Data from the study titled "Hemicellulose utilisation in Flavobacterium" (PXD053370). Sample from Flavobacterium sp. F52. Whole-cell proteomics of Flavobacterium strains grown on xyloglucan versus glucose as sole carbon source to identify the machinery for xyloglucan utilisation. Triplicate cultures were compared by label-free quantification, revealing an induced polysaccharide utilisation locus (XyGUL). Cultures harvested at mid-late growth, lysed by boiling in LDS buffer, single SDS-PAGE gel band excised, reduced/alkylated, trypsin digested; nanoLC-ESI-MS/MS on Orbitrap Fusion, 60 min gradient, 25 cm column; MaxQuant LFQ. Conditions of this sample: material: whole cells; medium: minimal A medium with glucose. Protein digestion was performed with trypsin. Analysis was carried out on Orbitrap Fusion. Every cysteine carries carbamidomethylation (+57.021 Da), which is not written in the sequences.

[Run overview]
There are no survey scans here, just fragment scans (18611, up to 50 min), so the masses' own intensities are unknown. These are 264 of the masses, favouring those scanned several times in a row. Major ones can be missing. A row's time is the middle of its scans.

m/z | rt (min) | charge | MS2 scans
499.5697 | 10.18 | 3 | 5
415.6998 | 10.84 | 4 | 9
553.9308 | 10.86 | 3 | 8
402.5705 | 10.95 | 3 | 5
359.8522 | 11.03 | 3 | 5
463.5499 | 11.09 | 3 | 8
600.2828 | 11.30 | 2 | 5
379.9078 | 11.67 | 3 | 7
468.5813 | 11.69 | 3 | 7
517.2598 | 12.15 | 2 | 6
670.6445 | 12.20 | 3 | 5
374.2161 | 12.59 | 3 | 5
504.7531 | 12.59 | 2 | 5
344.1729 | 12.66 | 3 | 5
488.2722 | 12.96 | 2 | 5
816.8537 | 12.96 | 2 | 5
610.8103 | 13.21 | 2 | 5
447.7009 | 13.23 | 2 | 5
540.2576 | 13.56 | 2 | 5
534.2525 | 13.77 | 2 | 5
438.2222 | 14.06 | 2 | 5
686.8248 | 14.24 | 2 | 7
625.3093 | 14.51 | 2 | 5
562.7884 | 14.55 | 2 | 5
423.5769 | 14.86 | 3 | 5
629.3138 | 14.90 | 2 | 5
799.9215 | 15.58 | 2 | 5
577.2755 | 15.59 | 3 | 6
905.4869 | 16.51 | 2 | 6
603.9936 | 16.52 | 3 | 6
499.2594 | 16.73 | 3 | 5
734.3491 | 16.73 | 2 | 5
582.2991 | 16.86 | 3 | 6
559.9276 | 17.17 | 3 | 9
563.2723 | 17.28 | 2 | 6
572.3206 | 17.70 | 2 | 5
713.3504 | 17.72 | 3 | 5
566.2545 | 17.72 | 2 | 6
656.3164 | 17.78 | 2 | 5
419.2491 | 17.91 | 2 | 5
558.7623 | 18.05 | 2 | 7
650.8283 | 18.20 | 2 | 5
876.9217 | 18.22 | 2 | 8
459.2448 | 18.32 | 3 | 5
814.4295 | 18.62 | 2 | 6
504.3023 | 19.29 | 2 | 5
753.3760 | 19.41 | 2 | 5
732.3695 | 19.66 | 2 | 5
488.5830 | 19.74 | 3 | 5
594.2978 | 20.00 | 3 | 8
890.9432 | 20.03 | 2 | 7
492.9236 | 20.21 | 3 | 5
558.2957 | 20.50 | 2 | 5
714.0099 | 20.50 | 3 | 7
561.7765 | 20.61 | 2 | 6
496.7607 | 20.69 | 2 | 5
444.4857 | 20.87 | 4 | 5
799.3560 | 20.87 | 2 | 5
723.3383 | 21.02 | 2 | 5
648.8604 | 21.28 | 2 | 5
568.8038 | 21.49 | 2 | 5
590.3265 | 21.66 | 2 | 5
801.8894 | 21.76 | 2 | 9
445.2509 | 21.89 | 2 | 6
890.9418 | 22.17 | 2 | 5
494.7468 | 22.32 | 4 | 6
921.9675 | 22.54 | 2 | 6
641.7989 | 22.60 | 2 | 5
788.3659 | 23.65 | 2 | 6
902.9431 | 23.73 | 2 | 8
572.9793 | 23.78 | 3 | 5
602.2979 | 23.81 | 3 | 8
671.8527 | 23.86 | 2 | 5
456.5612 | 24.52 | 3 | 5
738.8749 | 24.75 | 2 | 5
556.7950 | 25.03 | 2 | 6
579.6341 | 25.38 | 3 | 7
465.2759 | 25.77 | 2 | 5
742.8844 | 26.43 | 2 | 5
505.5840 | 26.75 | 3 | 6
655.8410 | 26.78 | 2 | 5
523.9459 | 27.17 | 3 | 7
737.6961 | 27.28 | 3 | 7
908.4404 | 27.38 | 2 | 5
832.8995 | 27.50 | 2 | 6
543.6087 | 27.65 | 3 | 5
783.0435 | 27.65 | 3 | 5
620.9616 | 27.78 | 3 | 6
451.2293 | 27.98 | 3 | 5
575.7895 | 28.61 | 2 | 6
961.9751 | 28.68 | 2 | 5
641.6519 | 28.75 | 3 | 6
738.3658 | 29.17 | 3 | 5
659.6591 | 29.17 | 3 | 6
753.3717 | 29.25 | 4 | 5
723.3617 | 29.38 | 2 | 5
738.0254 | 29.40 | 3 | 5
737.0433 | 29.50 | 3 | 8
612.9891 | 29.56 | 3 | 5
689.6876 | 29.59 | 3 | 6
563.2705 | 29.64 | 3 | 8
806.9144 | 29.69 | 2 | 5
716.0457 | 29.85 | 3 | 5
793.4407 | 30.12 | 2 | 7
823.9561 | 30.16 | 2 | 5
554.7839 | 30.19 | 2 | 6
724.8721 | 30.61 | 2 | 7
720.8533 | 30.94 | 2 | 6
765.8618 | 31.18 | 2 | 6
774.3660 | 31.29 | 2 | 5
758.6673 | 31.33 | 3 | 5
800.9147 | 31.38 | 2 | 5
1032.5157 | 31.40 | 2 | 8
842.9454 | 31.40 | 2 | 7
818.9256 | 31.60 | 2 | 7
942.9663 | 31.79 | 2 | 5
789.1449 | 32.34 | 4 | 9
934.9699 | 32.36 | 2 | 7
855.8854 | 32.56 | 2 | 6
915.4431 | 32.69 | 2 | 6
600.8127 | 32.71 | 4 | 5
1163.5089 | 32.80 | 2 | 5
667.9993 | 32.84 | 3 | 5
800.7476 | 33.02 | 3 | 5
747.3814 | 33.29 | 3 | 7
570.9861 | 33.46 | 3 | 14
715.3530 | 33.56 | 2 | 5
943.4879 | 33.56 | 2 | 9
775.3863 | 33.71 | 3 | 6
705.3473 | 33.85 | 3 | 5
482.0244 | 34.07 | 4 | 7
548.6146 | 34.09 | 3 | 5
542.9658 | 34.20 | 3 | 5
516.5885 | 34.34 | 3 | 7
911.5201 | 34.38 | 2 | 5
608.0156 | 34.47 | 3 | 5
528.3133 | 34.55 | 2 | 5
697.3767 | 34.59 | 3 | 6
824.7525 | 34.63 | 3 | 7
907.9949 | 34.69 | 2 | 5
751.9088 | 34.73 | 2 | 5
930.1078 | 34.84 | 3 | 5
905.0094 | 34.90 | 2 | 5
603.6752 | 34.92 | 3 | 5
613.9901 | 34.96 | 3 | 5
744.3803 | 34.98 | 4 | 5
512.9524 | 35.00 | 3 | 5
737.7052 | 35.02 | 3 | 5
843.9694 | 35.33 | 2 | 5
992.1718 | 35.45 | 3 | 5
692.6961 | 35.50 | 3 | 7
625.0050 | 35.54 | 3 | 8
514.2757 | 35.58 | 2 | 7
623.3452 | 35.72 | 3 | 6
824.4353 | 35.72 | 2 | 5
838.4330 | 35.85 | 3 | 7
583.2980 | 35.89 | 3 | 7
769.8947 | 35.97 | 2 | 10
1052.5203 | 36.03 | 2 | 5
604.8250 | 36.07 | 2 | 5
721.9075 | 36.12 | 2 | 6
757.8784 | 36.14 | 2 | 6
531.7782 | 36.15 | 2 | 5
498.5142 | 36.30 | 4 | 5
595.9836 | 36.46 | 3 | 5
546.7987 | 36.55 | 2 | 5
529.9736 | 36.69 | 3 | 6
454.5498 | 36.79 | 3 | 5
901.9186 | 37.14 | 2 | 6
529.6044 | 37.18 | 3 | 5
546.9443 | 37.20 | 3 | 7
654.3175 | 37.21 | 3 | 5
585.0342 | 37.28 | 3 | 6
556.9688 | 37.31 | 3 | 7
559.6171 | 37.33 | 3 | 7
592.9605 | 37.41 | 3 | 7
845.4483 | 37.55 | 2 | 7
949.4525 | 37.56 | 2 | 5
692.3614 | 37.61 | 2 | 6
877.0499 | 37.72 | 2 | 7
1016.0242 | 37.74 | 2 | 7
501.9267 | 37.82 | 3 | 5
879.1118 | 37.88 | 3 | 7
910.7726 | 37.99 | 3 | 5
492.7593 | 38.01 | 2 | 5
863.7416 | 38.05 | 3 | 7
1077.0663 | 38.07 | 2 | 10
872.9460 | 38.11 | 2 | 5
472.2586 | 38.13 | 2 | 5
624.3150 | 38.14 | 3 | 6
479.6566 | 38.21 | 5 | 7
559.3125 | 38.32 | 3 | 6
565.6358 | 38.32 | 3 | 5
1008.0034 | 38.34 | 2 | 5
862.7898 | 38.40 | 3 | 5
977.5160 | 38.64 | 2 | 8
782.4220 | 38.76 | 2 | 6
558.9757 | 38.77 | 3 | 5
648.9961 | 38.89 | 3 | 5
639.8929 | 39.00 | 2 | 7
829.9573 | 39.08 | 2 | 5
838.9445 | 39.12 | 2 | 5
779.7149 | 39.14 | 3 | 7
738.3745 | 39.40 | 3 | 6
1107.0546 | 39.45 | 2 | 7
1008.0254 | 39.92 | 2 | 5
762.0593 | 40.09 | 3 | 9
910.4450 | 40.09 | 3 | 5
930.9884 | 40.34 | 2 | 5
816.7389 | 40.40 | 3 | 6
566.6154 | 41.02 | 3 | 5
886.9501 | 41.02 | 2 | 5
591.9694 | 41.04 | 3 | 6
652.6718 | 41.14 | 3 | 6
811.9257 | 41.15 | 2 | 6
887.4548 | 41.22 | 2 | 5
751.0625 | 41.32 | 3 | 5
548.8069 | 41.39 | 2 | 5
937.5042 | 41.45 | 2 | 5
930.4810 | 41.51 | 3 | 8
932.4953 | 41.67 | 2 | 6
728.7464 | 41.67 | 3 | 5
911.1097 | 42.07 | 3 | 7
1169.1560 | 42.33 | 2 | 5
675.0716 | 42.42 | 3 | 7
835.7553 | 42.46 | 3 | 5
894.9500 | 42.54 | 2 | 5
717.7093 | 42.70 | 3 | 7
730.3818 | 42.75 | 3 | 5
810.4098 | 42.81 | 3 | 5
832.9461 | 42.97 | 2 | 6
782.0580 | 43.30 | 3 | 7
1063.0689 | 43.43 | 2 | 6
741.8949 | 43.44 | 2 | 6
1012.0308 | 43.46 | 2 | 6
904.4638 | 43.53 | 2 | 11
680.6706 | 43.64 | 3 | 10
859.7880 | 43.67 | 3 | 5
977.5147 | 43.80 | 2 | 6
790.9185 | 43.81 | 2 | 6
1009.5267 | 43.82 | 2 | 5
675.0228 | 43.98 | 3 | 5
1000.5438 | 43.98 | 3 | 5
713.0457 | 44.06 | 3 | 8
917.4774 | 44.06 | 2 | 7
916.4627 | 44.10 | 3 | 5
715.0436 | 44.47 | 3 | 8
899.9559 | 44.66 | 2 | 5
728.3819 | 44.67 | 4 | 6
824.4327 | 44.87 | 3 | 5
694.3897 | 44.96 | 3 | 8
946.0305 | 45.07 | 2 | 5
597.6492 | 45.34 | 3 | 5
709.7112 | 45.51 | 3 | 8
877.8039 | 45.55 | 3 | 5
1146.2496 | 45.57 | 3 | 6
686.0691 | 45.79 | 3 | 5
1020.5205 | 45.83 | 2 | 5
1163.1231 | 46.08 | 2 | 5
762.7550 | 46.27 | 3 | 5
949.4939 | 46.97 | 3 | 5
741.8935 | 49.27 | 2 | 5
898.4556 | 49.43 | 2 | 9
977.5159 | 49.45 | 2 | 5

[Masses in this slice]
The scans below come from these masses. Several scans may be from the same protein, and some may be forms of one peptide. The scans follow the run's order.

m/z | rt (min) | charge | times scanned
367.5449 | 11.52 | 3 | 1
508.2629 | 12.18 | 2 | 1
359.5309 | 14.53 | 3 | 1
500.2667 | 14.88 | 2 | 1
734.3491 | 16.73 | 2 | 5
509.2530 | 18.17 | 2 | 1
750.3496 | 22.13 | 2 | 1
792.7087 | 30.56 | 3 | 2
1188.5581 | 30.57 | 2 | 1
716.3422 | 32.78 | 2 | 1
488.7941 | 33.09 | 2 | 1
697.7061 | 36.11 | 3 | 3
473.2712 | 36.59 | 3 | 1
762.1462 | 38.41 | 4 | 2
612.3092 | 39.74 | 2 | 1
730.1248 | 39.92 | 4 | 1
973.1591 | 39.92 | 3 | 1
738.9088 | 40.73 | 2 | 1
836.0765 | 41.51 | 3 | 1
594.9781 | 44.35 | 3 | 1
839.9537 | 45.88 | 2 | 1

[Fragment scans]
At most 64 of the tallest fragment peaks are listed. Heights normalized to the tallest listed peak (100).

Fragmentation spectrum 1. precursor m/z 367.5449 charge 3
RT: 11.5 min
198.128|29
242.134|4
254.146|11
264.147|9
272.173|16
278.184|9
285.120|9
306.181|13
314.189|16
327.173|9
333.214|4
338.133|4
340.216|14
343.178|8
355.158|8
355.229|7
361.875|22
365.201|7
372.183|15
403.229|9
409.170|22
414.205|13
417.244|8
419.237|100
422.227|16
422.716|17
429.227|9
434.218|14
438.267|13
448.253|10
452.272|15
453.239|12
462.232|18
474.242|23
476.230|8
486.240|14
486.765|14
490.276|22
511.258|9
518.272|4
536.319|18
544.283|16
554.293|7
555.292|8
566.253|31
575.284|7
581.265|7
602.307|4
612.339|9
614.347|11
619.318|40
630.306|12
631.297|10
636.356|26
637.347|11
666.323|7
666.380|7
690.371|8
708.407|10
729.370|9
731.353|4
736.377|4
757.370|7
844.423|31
Explained peaks: 272.17 y2+ | 419.24 y3+ | 490.28 y4+ | 619.32 y5+ | 844.42 y7+ | 422.72 y7++ | 486.77 y8++ | 306.18 b5++ | 729.37 y6-H2O+ | 414.21 y7-NH3++ | 361.88 parent-NH3+++ | 355.16 int. PQE
Interpretation: KKPQEAFPR
Conf.: 0.99

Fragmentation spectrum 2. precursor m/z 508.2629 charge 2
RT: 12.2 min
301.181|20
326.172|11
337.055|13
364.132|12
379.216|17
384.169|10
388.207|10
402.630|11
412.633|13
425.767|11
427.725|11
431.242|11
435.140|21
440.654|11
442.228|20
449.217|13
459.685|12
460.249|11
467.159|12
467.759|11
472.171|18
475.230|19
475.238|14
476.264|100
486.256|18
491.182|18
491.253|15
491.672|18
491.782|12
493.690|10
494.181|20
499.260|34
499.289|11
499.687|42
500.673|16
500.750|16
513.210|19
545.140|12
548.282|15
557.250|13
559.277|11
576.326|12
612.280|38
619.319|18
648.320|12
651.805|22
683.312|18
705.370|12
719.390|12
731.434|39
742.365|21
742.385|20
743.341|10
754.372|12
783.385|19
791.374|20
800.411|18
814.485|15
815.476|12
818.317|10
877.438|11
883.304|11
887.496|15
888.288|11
Explained peaks: 731.43 y7+ | 384.17 b3+ | 513.21 b4+ | 612.28 b5+ | 683.31 b6+ | 449.22 b4-CH4SO+ | 548.28 b5-CH4SO+ | 619.32 b6-CH4SO+ | 476.26 parent-CH4SO++ | 499.26 parent-H2O++
Interpretation: HM[+15.9949]VEVAVSK
Conf.: 0.90

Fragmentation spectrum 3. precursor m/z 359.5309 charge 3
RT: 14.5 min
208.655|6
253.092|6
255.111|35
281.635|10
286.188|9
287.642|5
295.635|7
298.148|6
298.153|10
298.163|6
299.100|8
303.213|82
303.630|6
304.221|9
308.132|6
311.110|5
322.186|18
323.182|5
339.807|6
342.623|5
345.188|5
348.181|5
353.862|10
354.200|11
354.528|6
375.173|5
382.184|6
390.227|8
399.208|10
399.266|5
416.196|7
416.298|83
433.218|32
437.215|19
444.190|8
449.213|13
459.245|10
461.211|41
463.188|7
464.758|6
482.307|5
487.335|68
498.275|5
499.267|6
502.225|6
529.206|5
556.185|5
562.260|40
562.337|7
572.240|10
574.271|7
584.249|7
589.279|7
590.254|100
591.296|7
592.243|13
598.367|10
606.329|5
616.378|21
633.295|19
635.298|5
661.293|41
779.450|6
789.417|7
Explained peaks: 303.21 y2+ | 416.30 y3+ | 208.66 y3++ | 487.34 y4+ | 590.25 b6+ | 661.29 b7+ | 286.19 y2-NH3+ | 572.24 b6-H2O+ | 562.26 a6+ | 633.30 a7+
Interpretation: FADNAAAIRK
Conf.: 0.30
Alternatives: DKTDEAIKR with an M+1 precursor, 0.05

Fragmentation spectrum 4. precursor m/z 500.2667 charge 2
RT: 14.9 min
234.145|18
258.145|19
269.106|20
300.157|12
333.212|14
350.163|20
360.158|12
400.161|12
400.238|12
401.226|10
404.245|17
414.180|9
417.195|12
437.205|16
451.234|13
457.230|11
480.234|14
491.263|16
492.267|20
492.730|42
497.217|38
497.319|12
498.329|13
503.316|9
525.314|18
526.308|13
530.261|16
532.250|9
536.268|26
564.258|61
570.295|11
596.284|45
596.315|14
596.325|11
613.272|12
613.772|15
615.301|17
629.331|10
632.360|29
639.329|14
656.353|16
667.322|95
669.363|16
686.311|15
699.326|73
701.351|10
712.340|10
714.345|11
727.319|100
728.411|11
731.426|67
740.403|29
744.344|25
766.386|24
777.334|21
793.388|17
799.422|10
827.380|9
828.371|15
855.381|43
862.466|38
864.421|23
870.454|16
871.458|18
Compared with scan 2, this peptide measures about 15.99 Da lighter. Shared peaks include scan 2's y7+. Moved by the same mass: that scan's b4+ to 497.22, b5+ to 596.28, b6+ to 667.32.
Explained peaks: 234.15 y2+ | 333.21 y3+ | 404.25 y4+ | 503.32 y5+ | 632.36 y6+ | 731.43 y7+ | 862.47 y8+ | 269.11 b2+ | 497.22 b4+ | 596.28 b5+ | 667.32 b6+ | 766.39 b7+ | 350.16 b3-H2O+ | 639.33 a6+ | 491.26 parent-H2O++ | 258.15 int. AVS | 300.16 int. EVA | 360.16 int. MVE
Interpretation: HMVEVAVSK
Conf.: 0.99

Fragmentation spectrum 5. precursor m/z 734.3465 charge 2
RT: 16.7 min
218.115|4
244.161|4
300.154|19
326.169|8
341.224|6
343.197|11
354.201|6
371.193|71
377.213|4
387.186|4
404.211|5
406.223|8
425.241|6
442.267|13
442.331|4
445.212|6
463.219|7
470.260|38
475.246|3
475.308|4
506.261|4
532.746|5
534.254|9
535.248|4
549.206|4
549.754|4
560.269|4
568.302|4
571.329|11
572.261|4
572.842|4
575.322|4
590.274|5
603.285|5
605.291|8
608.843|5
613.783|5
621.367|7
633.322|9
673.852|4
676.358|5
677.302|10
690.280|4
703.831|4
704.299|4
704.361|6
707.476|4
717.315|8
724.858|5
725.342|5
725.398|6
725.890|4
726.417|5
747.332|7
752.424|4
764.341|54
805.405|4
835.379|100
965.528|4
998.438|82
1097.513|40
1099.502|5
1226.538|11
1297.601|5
Explained peaks: 677.30 y6+ | 764.34 y7+ | 835.38 y8+ | 998.44 y9+ | 1097.51 y10+ | 1226.54 y11+ | 613.78 y11++ | 1297.60 y12+ | 371.19 b4+ | 470.26 b5+ | 633.32 b6+ | 704.36 b7+ | 343.20 a4+ | 442.27 a5+ | 725.34 parent-H2O++ | 300.15 int. VAE | 463.22 int. AEVY
Interpretation: AVAEVYASTDANEK
Conf.: 0.99

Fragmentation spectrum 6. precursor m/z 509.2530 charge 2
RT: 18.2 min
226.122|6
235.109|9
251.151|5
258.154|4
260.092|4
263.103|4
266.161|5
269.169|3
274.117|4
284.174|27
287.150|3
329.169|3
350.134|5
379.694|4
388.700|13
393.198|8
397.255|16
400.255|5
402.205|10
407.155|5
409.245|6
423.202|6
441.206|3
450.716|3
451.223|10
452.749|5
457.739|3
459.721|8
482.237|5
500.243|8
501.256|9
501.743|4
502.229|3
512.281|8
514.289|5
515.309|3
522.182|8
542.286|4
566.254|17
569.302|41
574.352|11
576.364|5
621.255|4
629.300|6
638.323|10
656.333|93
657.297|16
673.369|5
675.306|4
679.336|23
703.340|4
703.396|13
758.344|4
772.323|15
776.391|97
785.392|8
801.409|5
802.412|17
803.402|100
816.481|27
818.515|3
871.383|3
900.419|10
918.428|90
Explained peaks: 284.17 y2+ | 397.26 y3+ | 512.28 y4+ | 569.30 y5+ | 656.33 y6+ | 803.40 y7+ | 402.21 y7++ | 918.43 y8+ | 459.72 y8++ | 621.26 b6+ | 266.16 y2-H2O+ | 638.32 y6-H2O+ | 785.39 y7-H2O+ | 393.20 y7-H2O++ | 900.42 y8-H2O+ | 450.72 y8-H2O++ | 500.24 parent-H2O++ | 235.11 int. FS | 251.15 int. IH | 263.10 int. DF | 350.13 int. DFS | 407.16 int. DFSG
Interpretation: VDFSGDIHK
Conf.: 0.65
Alternatives: VDFSGDLHK, 0.30

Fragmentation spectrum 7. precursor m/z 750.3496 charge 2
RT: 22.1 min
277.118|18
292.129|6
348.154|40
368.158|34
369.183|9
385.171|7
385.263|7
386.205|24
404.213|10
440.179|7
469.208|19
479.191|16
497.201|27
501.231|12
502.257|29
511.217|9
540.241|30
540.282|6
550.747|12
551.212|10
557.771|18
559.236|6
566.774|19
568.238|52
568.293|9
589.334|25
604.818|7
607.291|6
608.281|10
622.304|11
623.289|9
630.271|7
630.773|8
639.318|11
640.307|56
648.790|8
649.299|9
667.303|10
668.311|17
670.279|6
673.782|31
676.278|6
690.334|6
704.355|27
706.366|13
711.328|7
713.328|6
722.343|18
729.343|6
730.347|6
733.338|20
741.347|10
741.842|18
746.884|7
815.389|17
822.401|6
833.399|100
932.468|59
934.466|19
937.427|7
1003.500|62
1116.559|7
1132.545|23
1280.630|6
Explained peaks: 404.21 y4+ | 589.33 y6+ | 704.36 y7+ | 833.40 y8+ | 932.47 y9+ | 1003.50 y10+ | 502.26 y10++ | 1132.55 y11+ | 566.77 y11++ | 640.31 y12++ | 368.16 b3+ | 497.20 b4+ | 568.24 b5+ | 667.30 b6+ | 648.79 b12++ | 386.21 y4-H2O+ | 815.39 y8-H2O+ | 557.77 y11-H2O++ | 713.33 y13-NH3++ | 479.19 b4-H2O+ | 649.30 b6-H2O+ | 540.24 b10-NH3++ | 469.21 a4+ | 741.35 parent-H2O++ | 741.84 parent-NH3++ | 277.12 int. FE | 348.15 int. FEA | 440.18 int. YFE | 511.22 int. YFEA
Interpretation: GYFEAVEDGKEAGK
Conf.: 0.99

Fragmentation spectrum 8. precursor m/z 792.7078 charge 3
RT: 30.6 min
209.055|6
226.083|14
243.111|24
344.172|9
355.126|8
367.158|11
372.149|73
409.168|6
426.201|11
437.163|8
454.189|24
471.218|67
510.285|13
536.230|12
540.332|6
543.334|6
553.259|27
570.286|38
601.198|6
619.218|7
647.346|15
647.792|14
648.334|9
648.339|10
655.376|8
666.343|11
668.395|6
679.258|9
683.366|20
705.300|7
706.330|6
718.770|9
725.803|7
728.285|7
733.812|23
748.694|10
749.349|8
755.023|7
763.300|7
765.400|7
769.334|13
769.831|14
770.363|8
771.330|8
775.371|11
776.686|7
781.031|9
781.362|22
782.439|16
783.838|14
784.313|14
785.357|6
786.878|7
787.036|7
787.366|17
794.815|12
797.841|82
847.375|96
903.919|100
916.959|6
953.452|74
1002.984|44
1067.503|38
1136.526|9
Explained peaks: 510.29 y4+ | 647.35 y5+ | 647.79 y11++ | 705.30 y12++ | 733.81 y13++ | 769.33 y14++ | 797.84 y15++ | 847.38 y16++ | 903.92 y17++ | 953.45 y18++ | 1002.98 y19++ | 1067.50 y20++ | 243.11 b2+ | 372.15 b3+ | 471.22 b4+ | 570.29 b5+ | 683.37 b6+ | 782.44 b7+ | 226.08 b2-NH3+ | 355.13 b3-NH3+ | 454.19 b4-NH3+ | 553.26 b5-NH3+ | 666.34 b6-NH3+ | 655.38 a6+ | 787.04 parent-NH3+++ | 769.83 y14++ isotope | 787.37 parent-NH3+++ isotope
Interpretation: NQEVVIVGAGDSACEEAHYLSK
Conf.: 0.99

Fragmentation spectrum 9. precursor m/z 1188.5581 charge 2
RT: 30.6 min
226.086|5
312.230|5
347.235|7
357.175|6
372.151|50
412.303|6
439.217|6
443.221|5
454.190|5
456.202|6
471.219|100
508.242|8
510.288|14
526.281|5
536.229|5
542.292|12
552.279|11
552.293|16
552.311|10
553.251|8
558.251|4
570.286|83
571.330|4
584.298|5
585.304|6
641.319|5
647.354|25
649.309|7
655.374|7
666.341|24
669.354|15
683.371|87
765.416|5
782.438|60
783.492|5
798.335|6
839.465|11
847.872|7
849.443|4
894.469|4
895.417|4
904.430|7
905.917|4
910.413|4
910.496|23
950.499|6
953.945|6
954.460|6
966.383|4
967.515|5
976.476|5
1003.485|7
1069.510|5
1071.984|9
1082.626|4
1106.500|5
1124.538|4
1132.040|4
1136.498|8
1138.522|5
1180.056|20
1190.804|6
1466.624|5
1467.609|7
The same neutral mass as scan 8, at another charge and at about the same time. Shared peaks include scan 8's b3+, b4+, b5+, b6+, b7+, y4+ and y5+.
Explained peaks: 347.24 y3+ | 510.29 y4+ | 647.35 y5+ | 976.48 y8+ | 1136.50 y9+ | 1466.62 y13+ | 372.15 b3+ | 471.22 b4+ | 570.29 b5+ | 683.37 b6+ | 782.44 b7+ | 839.47 b8+ | 910.50 b9+ | 967.52 b10+ | 1071.98 b20++ | 895.42 y17-NH3++ | 226.09 b2-NH3+ | 454.19 b4-NH3+ | 552.28 b5-H2O+ | 553.25 b5-NH3+ | 666.34 b6-NH3+ | 765.42 b7-NH3+ | 950.50 b10-NH3+ | 1106.50 b21-H2O++ | 443.22 a4+ | 542.29 a5+ | 655.37 a6+ | 1180.06 parent-NH3++ | 312.23 int. VVI | 357.18 int. QEV
Interpretation: NQEVVIVGAGDSACEEAHYLSK
Conf.: 0.99

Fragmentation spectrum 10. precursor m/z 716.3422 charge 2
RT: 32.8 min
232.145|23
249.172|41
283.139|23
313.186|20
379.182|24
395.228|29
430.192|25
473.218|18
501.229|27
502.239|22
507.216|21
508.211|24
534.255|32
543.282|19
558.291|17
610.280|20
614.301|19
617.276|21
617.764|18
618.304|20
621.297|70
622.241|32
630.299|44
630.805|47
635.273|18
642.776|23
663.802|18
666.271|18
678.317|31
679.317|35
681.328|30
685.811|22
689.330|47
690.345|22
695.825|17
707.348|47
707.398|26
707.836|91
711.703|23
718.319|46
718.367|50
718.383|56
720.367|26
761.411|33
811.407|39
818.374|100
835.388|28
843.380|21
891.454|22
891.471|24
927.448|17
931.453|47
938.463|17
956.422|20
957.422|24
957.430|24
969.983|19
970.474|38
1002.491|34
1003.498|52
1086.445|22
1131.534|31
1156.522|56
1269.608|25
Explained peaks: 395.23 y3+ | 558.29 y4+ | 689.33 y5+ | 818.37 y6+ | 931.45 y7+ | 1002.49 y8+ | 1131.53 y9+ | 630.30 y10++ | 430.19 b4+ | 501.23 b5+ | 621.30 y10-H2O++ | 283.14 b3-H2O+ | 707.84 parent-NH3++ | 630.81 y10++ isotope
Interpretation: ATQEAIEMYTFK
Conf.: 0.99

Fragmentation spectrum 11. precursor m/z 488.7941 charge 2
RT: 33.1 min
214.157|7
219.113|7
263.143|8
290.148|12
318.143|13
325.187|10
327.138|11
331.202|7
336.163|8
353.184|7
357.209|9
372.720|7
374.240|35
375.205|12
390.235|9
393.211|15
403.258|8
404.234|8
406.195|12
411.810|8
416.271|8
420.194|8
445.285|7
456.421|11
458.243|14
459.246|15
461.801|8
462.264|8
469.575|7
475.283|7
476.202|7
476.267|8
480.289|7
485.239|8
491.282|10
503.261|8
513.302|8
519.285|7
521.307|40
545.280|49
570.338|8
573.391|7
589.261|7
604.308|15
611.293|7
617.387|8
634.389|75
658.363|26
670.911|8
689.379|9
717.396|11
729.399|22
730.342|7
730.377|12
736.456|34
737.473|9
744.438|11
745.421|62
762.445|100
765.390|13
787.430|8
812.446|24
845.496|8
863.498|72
Explained peaks: 374.24 y3+ | 521.31 y4+ | 634.39 y5+ | 762.45 y6+ | 863.50 y7+ | 717.40 b6+ | 357.21 y3-NH3+ | 745.42 y6-NH3+ | 845.50 y7-H2O+ | 325.19 b3-H2O+ | 375.21 int. LFN | 503.26 int. QLFN
Interpretation: ITQLFNIK
Conf.: 0.99

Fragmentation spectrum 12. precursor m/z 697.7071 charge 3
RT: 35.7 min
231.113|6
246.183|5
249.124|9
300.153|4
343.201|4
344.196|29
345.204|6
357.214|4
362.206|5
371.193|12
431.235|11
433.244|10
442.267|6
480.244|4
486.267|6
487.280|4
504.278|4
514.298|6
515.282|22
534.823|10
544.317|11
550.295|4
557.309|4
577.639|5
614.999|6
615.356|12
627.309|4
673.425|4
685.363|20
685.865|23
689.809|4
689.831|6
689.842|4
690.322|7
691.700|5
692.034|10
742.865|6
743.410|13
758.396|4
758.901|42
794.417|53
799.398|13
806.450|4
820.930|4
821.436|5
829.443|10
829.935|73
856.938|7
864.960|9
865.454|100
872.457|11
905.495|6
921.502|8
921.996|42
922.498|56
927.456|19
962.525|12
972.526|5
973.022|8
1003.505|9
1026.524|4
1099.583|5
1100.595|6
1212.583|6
Explained peaks: no ion series assigned
Interpretation: no peptide assigned

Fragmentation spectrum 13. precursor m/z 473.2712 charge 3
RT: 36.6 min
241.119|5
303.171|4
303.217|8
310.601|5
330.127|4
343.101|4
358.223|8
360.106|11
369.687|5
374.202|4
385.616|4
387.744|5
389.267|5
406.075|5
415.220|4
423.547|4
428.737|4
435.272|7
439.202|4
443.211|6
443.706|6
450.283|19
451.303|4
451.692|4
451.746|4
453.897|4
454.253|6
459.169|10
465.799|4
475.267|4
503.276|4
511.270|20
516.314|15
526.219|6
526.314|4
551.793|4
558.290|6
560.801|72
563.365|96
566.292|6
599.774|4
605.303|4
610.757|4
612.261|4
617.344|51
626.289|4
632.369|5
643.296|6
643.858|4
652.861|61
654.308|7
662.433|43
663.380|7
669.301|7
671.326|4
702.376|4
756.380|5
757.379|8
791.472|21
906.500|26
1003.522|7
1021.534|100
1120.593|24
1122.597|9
Explained peaks: 303.22 y2+ | 450.28 y3+ | 563.37 y4+ | 662.43 y5+ | 791.47 y6+ | 906.50 y7+ | 1021.53 y8+ | 511.27 y8++ | 1120.59 y9+ | 560.80 y9++ | 374.20 y9+++ | 617.34 y10++ | 652.86 y11++ | 756.38 b7+ | 1003.52 y8-H2O+ | 551.79 y9-H2O++ | 643.86 y11-H2O++ | 330.13 int. VDD | 443.21 int. LVDD | 459.17 int. VDDE
Interpretation: IALVDDEVLFRK
Conf.: 0.99

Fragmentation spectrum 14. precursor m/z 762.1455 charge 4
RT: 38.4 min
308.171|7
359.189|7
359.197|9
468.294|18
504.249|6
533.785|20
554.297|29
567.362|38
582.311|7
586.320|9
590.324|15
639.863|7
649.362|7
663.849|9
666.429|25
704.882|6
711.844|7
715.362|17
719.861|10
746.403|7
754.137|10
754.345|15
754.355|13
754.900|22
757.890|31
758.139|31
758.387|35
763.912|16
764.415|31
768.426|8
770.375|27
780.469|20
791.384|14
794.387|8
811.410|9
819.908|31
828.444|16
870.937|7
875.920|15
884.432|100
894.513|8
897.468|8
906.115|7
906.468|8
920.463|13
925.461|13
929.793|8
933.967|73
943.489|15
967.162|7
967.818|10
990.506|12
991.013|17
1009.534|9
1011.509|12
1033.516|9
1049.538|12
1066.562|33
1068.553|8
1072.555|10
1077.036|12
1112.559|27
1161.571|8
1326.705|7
Explained peaks: 468.29 y4+ | 567.36 y5+ | 666.43 y6+ | 780.47 y7+ | 894.51 y8+ | 1009.53 y9+ | 1066.56 y10+ | 533.79 y10++ | 590.32 y11++ | 639.86 y12++ | 359.19 b3+ | 586.32 b5+ | 715.36 b6+ | 828.44 b7+ | 1072.56 b9+ | 719.86 b12++ | 770.38 b13++ | 819.91 b14++ | 884.43 b15++ | 933.97 b16++ | 990.51 b17++ | 967.16 b26+++ | 1049.54 y10-NH3+ | 811.41 b7-NH3+ | 875.92 b15-NH3++ | 925.46 b16-NH3++ | 757.89 parent-NH3++++ | 308.17 int. VHA | 758.14 parent-NH3++++ isotope | 758.39 parent-NH3++++ 2nd isotope | 991.01 b17++ isotope
Interpretation: KTENIEILMNHDTVEVLGDNNVVHAIK
Conf.: 0.99

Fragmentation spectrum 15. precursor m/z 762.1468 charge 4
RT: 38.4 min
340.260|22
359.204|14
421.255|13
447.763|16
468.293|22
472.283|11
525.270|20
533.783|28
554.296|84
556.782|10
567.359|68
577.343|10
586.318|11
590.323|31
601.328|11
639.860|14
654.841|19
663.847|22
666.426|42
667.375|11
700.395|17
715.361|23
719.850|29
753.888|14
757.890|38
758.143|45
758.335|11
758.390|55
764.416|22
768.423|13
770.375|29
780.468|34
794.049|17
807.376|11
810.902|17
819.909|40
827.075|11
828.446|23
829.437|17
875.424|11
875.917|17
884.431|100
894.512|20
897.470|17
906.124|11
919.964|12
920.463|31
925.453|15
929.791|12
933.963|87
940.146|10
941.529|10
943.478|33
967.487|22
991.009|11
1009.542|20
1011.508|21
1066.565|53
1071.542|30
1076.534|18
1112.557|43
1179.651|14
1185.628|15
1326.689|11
The same precursor as scan 14 and at about the same time. Shared peaks include that scan's y6+, y7+, y8+, y9+, y10+, y10++, y11++ and y12++.
Explained peaks: 468.29 y4+ | 567.36 y5+ | 666.43 y6+ | 780.47 y7+ | 894.51 y8+ | 447.76 y8++ | 1009.54 y9+ | 1066.57 y10+ | 533.78 y10++ | 1179.65 y11+ | 590.32 y11++ | 639.86 y12++ | 586.32 b5+ | 715.36 b6+ | 828.45 b7+ | 941.53 b8+ | 719.85 b12++ | 770.38 b13++ | 819.91 b14++ | 884.43 b15++ | 933.96 b16++ | 1076.53 b19++ | 794.05 b21+++ | 827.08 b22+++ | 525.27 y10-NH3++ | 810.90 b14-H2O++ | 875.42 b15-H2O++ | 875.92 b15-NH3++ | 925.45 b16-NH3++ | 757.89 parent-NH3++++ | 421.26 int. VHAI | 758.14 parent-NH3++++ isotope | 758.39 parent-NH3++++ 2nd isotope
Interpretation: KTENIEILMNHDTVEVLGDNNVVHAIK
Conf.: 0.99

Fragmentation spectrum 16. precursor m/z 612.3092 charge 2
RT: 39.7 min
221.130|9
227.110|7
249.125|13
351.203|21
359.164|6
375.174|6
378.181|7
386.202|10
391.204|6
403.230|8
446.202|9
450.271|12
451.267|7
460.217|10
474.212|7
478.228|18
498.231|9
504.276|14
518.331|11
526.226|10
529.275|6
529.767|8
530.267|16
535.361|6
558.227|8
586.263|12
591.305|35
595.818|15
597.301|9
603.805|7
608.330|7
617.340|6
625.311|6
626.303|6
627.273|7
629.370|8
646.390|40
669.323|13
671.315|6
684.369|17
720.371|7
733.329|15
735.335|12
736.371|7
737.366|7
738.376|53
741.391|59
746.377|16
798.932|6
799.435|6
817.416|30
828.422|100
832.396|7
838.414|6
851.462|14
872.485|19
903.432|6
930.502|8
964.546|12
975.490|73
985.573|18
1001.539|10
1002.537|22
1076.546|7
Explained peaks: 351.20 y3+ | 450.27 y4+ | 684.37 y6+ | 741.39 y7+ | 828.42 y8+ | 975.49 y9+ | 1076.55 y10+ | 249.13 b2+ | 529.77 y10-H2O++ | 378.18 b3-H2O+ | 221.13 a2+
Interpretation: FTFSGAYVFGK
Conf.: 0.99

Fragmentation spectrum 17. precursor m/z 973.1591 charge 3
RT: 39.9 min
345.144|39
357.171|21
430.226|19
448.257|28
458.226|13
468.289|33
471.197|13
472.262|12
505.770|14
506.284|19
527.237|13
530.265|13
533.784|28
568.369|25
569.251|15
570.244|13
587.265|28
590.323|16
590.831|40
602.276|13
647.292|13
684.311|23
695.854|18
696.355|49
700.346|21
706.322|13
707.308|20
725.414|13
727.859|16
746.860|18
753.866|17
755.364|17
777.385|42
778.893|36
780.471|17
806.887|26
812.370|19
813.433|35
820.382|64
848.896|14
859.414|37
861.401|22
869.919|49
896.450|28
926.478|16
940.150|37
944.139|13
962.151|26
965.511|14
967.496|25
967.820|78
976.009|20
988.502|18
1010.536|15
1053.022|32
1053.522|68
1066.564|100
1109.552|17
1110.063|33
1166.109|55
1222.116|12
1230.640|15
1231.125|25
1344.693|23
Relative to scan 14, the neutral mass is about 128.10 Da lighter. Recurring here: that scan's y4+, y7+, y10+, y10++ and y11++. Shifted by that mass, divided by the ion's charge: that scan's b5+ to 458.23 (b4+ here), b6+ to 587.27 (b5+ here), b7+ to 700.35 (b6+ here), b13++ to 706.32 (b12++ here), b15++ to 820.38 (b14++ here).
Explained peaks: 468.29 y4+ | 780.47 y7+ | 1066.56 y10+ | 533.78 y10++ | 590.32 y11++ | 1053.02 y19++ | 1109.55 y20++ | 1166.11 y21++ | 1230.64 y22++ | 345.14 b3+ | 458.23 b4+ | 587.27 b5+ | 700.35 b6+ | 813.43 b7+ | 706.32 b12++ | 820.38 b14++ | 869.92 b15++ | 926.48 b16++ | 1222.12 y22-NH3++ | 569.25 b5-H2O+ | 570.24 b5-NH3+ | 647.29 b11-NH3++ | 746.86 b13-H2O++ | 861.40 b15-NH3++ | 430.23 a4+ | 967.50 parent-NH3+++ | 1053.52 y19++ isotope | 1110.06 y20++ isotope
Interpretation: TENIEILMNHDTVEVLGDNNVVHAIK
Conf.: 0.90

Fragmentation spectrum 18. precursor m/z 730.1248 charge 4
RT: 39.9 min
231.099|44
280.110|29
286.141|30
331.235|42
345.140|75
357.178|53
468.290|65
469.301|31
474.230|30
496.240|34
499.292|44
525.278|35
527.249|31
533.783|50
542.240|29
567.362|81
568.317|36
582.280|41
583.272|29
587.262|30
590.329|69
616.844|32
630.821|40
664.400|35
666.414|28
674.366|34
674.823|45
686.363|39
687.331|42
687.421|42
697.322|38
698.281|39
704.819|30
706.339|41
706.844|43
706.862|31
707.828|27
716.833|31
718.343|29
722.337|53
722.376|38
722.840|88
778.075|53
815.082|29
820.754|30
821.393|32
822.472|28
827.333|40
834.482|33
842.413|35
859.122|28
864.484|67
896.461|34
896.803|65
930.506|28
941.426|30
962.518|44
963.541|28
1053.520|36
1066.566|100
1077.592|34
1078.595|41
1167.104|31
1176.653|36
The same neutral mass as scan 17, in a different charge state and at about the same time. Recurring here: scan 17's b3+, b5+, b12++, y4+, y10+, y10++ and y11++.
Explained peaks: 331.24 y3+ | 468.29 y4+ | 567.36 y5+ | 1066.57 y10+ | 533.78 y10++ | 590.33 y11++ | 820.75 y22+++ | 896.46 y24+++ | 231.10 b2+ | 345.14 b3+ | 587.26 b5+ | 706.34 b12++ | 525.28 y10-NH3++ | 697.32 b12-H2O++ | 286.14 int. LGD | 357.18 int. ENI | 469.30 int. IEIL | 706.84 b12++ isotope | 896.80 y24+++ isotope
Interpretation: TENIEILMNHDTVEVLGDNNVVHAIK
Conf.: 0.90

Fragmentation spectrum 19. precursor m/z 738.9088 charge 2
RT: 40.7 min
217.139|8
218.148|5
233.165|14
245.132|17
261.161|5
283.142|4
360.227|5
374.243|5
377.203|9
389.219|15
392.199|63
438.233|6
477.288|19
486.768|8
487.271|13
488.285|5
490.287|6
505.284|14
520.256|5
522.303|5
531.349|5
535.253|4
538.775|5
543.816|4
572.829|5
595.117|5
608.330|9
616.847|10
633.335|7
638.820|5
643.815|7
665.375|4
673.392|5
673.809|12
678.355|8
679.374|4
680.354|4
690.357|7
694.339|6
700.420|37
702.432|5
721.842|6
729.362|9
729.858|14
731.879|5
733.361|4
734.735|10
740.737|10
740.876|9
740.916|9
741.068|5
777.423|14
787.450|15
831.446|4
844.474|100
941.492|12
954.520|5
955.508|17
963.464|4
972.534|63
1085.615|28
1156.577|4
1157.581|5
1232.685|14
Explained peaks: 377.20 y3+ | 490.29 y4+ | 700.42 y6+ | 787.45 y7+ | 844.47 y8+ | 972.53 y9+ | 486.77 y9++ | 1085.62 y10+ | 1232.69 y11+ | 616.85 y11++ | 673.39 y12++ | 245.13 b2+ | 392.20 b3+ | 505.28 b4+ | 633.34 b5+ | 690.36 b6+ | 954.52 y9-H2O+ | 955.51 y9-NH3+ | 608.33 y11-NH3++ | 487.27 b4-H2O+ | 217.14 a2+ | 477.29 a4+ | 233.17 int. IF-CO | 261.16 int. IF | 374.24 int. IFL | 389.22 int. FLQ
Interpretation: MIFLQGSPILTEK
Conf.: 0.99

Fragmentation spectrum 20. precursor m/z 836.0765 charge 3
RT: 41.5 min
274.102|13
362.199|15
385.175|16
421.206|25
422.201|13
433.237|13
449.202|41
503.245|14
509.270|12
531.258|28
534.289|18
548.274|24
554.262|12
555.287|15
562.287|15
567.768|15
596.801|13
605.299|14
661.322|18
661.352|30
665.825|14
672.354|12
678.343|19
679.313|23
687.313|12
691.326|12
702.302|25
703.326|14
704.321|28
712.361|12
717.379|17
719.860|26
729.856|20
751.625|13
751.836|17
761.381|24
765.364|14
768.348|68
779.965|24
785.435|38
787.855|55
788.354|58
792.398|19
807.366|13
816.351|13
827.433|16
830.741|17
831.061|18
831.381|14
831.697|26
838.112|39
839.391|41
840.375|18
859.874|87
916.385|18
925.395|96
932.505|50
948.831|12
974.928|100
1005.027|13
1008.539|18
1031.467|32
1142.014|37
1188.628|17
Explained peaks: 362.20 y3+ | 768.35 y6+ | 839.39 y7+ | 787.86 y14++ | 672.35 b6+ | 785.44 b7+ | 932.51 b8+ | 678.34 b13-H2O++ | 788.35 y14++ isotope
Interpretation: KVDSIELFPASEGFFAYQDSQK
Conf.: 0.90

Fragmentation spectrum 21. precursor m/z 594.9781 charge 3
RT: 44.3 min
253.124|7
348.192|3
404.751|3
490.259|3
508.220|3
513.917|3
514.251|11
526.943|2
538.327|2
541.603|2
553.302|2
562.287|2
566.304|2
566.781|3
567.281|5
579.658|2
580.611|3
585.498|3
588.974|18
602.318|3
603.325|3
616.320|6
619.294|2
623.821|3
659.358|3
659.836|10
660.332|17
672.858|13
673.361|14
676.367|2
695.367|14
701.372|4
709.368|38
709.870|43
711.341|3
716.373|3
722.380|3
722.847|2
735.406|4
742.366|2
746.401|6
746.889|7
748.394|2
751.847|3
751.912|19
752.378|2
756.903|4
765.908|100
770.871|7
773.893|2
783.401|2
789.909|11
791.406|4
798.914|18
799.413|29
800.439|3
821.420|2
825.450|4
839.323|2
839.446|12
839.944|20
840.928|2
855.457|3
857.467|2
Explained peaks: 798.91 y13++ | 676.37 b6+ | 602.32 b10++ | 659.84 b11++ | 709.37 b12++ | 765.91 b13++ | 839.45 b14++ | 348.19 y3-H2O+ | 562.29 y5-H2O+ | 659.36 y11-NH3++ | 716.37 y12-H2O++ | 789.91 y13-H2O++ | 839.94 y14-NH3++ | 756.90 b13-H2O++ | 588.97 parent-H2O+++ | 709.87 b12++ isotope | 799.41 y13++ isotope
Interpretation: SVFDKVEEIRDVLFS
Conf.: 0.99

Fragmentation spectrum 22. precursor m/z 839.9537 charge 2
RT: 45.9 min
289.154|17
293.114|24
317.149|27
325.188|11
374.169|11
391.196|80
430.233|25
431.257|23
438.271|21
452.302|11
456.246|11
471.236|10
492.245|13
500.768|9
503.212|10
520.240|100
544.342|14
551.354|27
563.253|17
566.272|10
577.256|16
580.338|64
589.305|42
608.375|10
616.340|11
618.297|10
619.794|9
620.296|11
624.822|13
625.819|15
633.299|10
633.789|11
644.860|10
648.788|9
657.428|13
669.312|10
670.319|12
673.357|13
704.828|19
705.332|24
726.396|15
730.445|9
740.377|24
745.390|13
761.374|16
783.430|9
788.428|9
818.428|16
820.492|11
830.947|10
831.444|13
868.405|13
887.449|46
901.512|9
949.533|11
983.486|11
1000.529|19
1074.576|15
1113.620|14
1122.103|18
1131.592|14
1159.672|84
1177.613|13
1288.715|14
Explained peaks: 431.26 y5+ | 544.34 y6+ | 657.43 y7+ | 820.49 y8+ | 949.53 y9+ | 1159.67 y11+ | 580.34 y11++ | 1288.72 y12+ | 644.86 y12++ | 726.40 y13++ | 391.20 b3+ | 520.24 b4+ | 374.17 b3-NH3+ | 503.21 b4-NH3+ | 492.25 a4+ | 830.95 parent-H2O++ | 831.44 parent-NH3++
Interpretation: NLYEPIEYILGLGGK
Conf.: 0.99

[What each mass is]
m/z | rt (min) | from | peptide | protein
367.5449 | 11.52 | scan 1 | KKPQEAFPR | GalNAc(5)-diNAcBac-PP-undecaprenol beta-1,3-glucosyltransferase (A0AAC9D643)
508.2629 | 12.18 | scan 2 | HM[+15.9949]VEVAVSK | -
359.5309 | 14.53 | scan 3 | FADNAAAIRK (only a guess) | -
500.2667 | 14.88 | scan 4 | HMVEVAVSK | -
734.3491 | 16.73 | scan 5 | AVAEVYASTDANEK | -
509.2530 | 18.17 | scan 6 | VDFSGDIHK (I or L uncertain) | trxB
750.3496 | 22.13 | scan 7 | GYFEAVEDGKEAGK | N-acetyltransferase GCN5 (A0ABY0LFM0)
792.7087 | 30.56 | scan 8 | NQEVVIVGAGDSACEEAHYLSK | a variant or close relative of trxB
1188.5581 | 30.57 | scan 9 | NQEVVIVGAGDSACEEAHYLSK | a variant or close relative of trxB
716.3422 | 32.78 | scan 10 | ATQEAIEMYTFK | Geranylgeranyl diphosphate synthase, type II (A0ABY0LA41)
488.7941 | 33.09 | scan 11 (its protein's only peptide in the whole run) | ITQLFNIK | Nitronate monooxygenase (A0AAC9GGF9) (rests on one peptide)
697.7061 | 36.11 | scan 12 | no label | -
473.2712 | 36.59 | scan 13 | IALVDDEVLFRK | -
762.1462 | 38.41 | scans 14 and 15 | KTENIEILMNHDTVEVLGDNNVVHAIK | trxB
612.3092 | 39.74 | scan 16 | FTFSGAYVFGK | -
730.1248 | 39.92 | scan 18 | TENIEILMNHDTVEVLGDNNVVHAIK | trxB
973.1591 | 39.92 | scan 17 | TENIEILMNHDTVEVLGDNNVVHAIK | trxB
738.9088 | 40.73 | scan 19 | MIFLQGSPILTEK | GH3 auxin-responsive promoter (A0AAC9CYX6)
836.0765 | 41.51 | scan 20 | KVDSIELFPASEGFFAYQDSQK | GH3 auxin-responsive promoter (A0AAC9CYX6)
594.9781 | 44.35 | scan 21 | SVFDKVEEIRDVLFS | N-acetyltransferase GCN5 (A0ABY0LFM0)
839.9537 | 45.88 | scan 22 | NLYEPIEYILGLGGK | Geranylgeranyl diphosphate synthase, type II (A0ABY0LA41)

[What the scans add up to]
- Scans 6, 8, 9, 14, 15, 17 and 18: 4 peptides of Thioredoxin reductase (trxB, A0AAC9D0Q5, Flavobacterium anhuiense) or of its close relatives.
- Scans 7 and 21: 2 peptides of N-acetyltransferase GCN5 (SAMN02927916_1189, A0ABY0LFM0, Flavobacterium anhuiense). These scans cover residues 12-25 and 80-94 of its 94 residues.
- Scans 10 and 22: 2 peptides of Geranylgeranyl diphosphate synthase, type II (SAMN02927916_0682, A0ABY0LA41, Flavobacterium anhuiense). These scans cover residues 53-67 and 310-321 of its 351 residues.
- Scans 19 and 20: 2 peptides of GH3 auxin-responsive promoter (BB050_01584, A0AAC9CYX6, Flavobacterium anhuiense). These scans cover residues 144-156 and 265-286 of its 495 residues.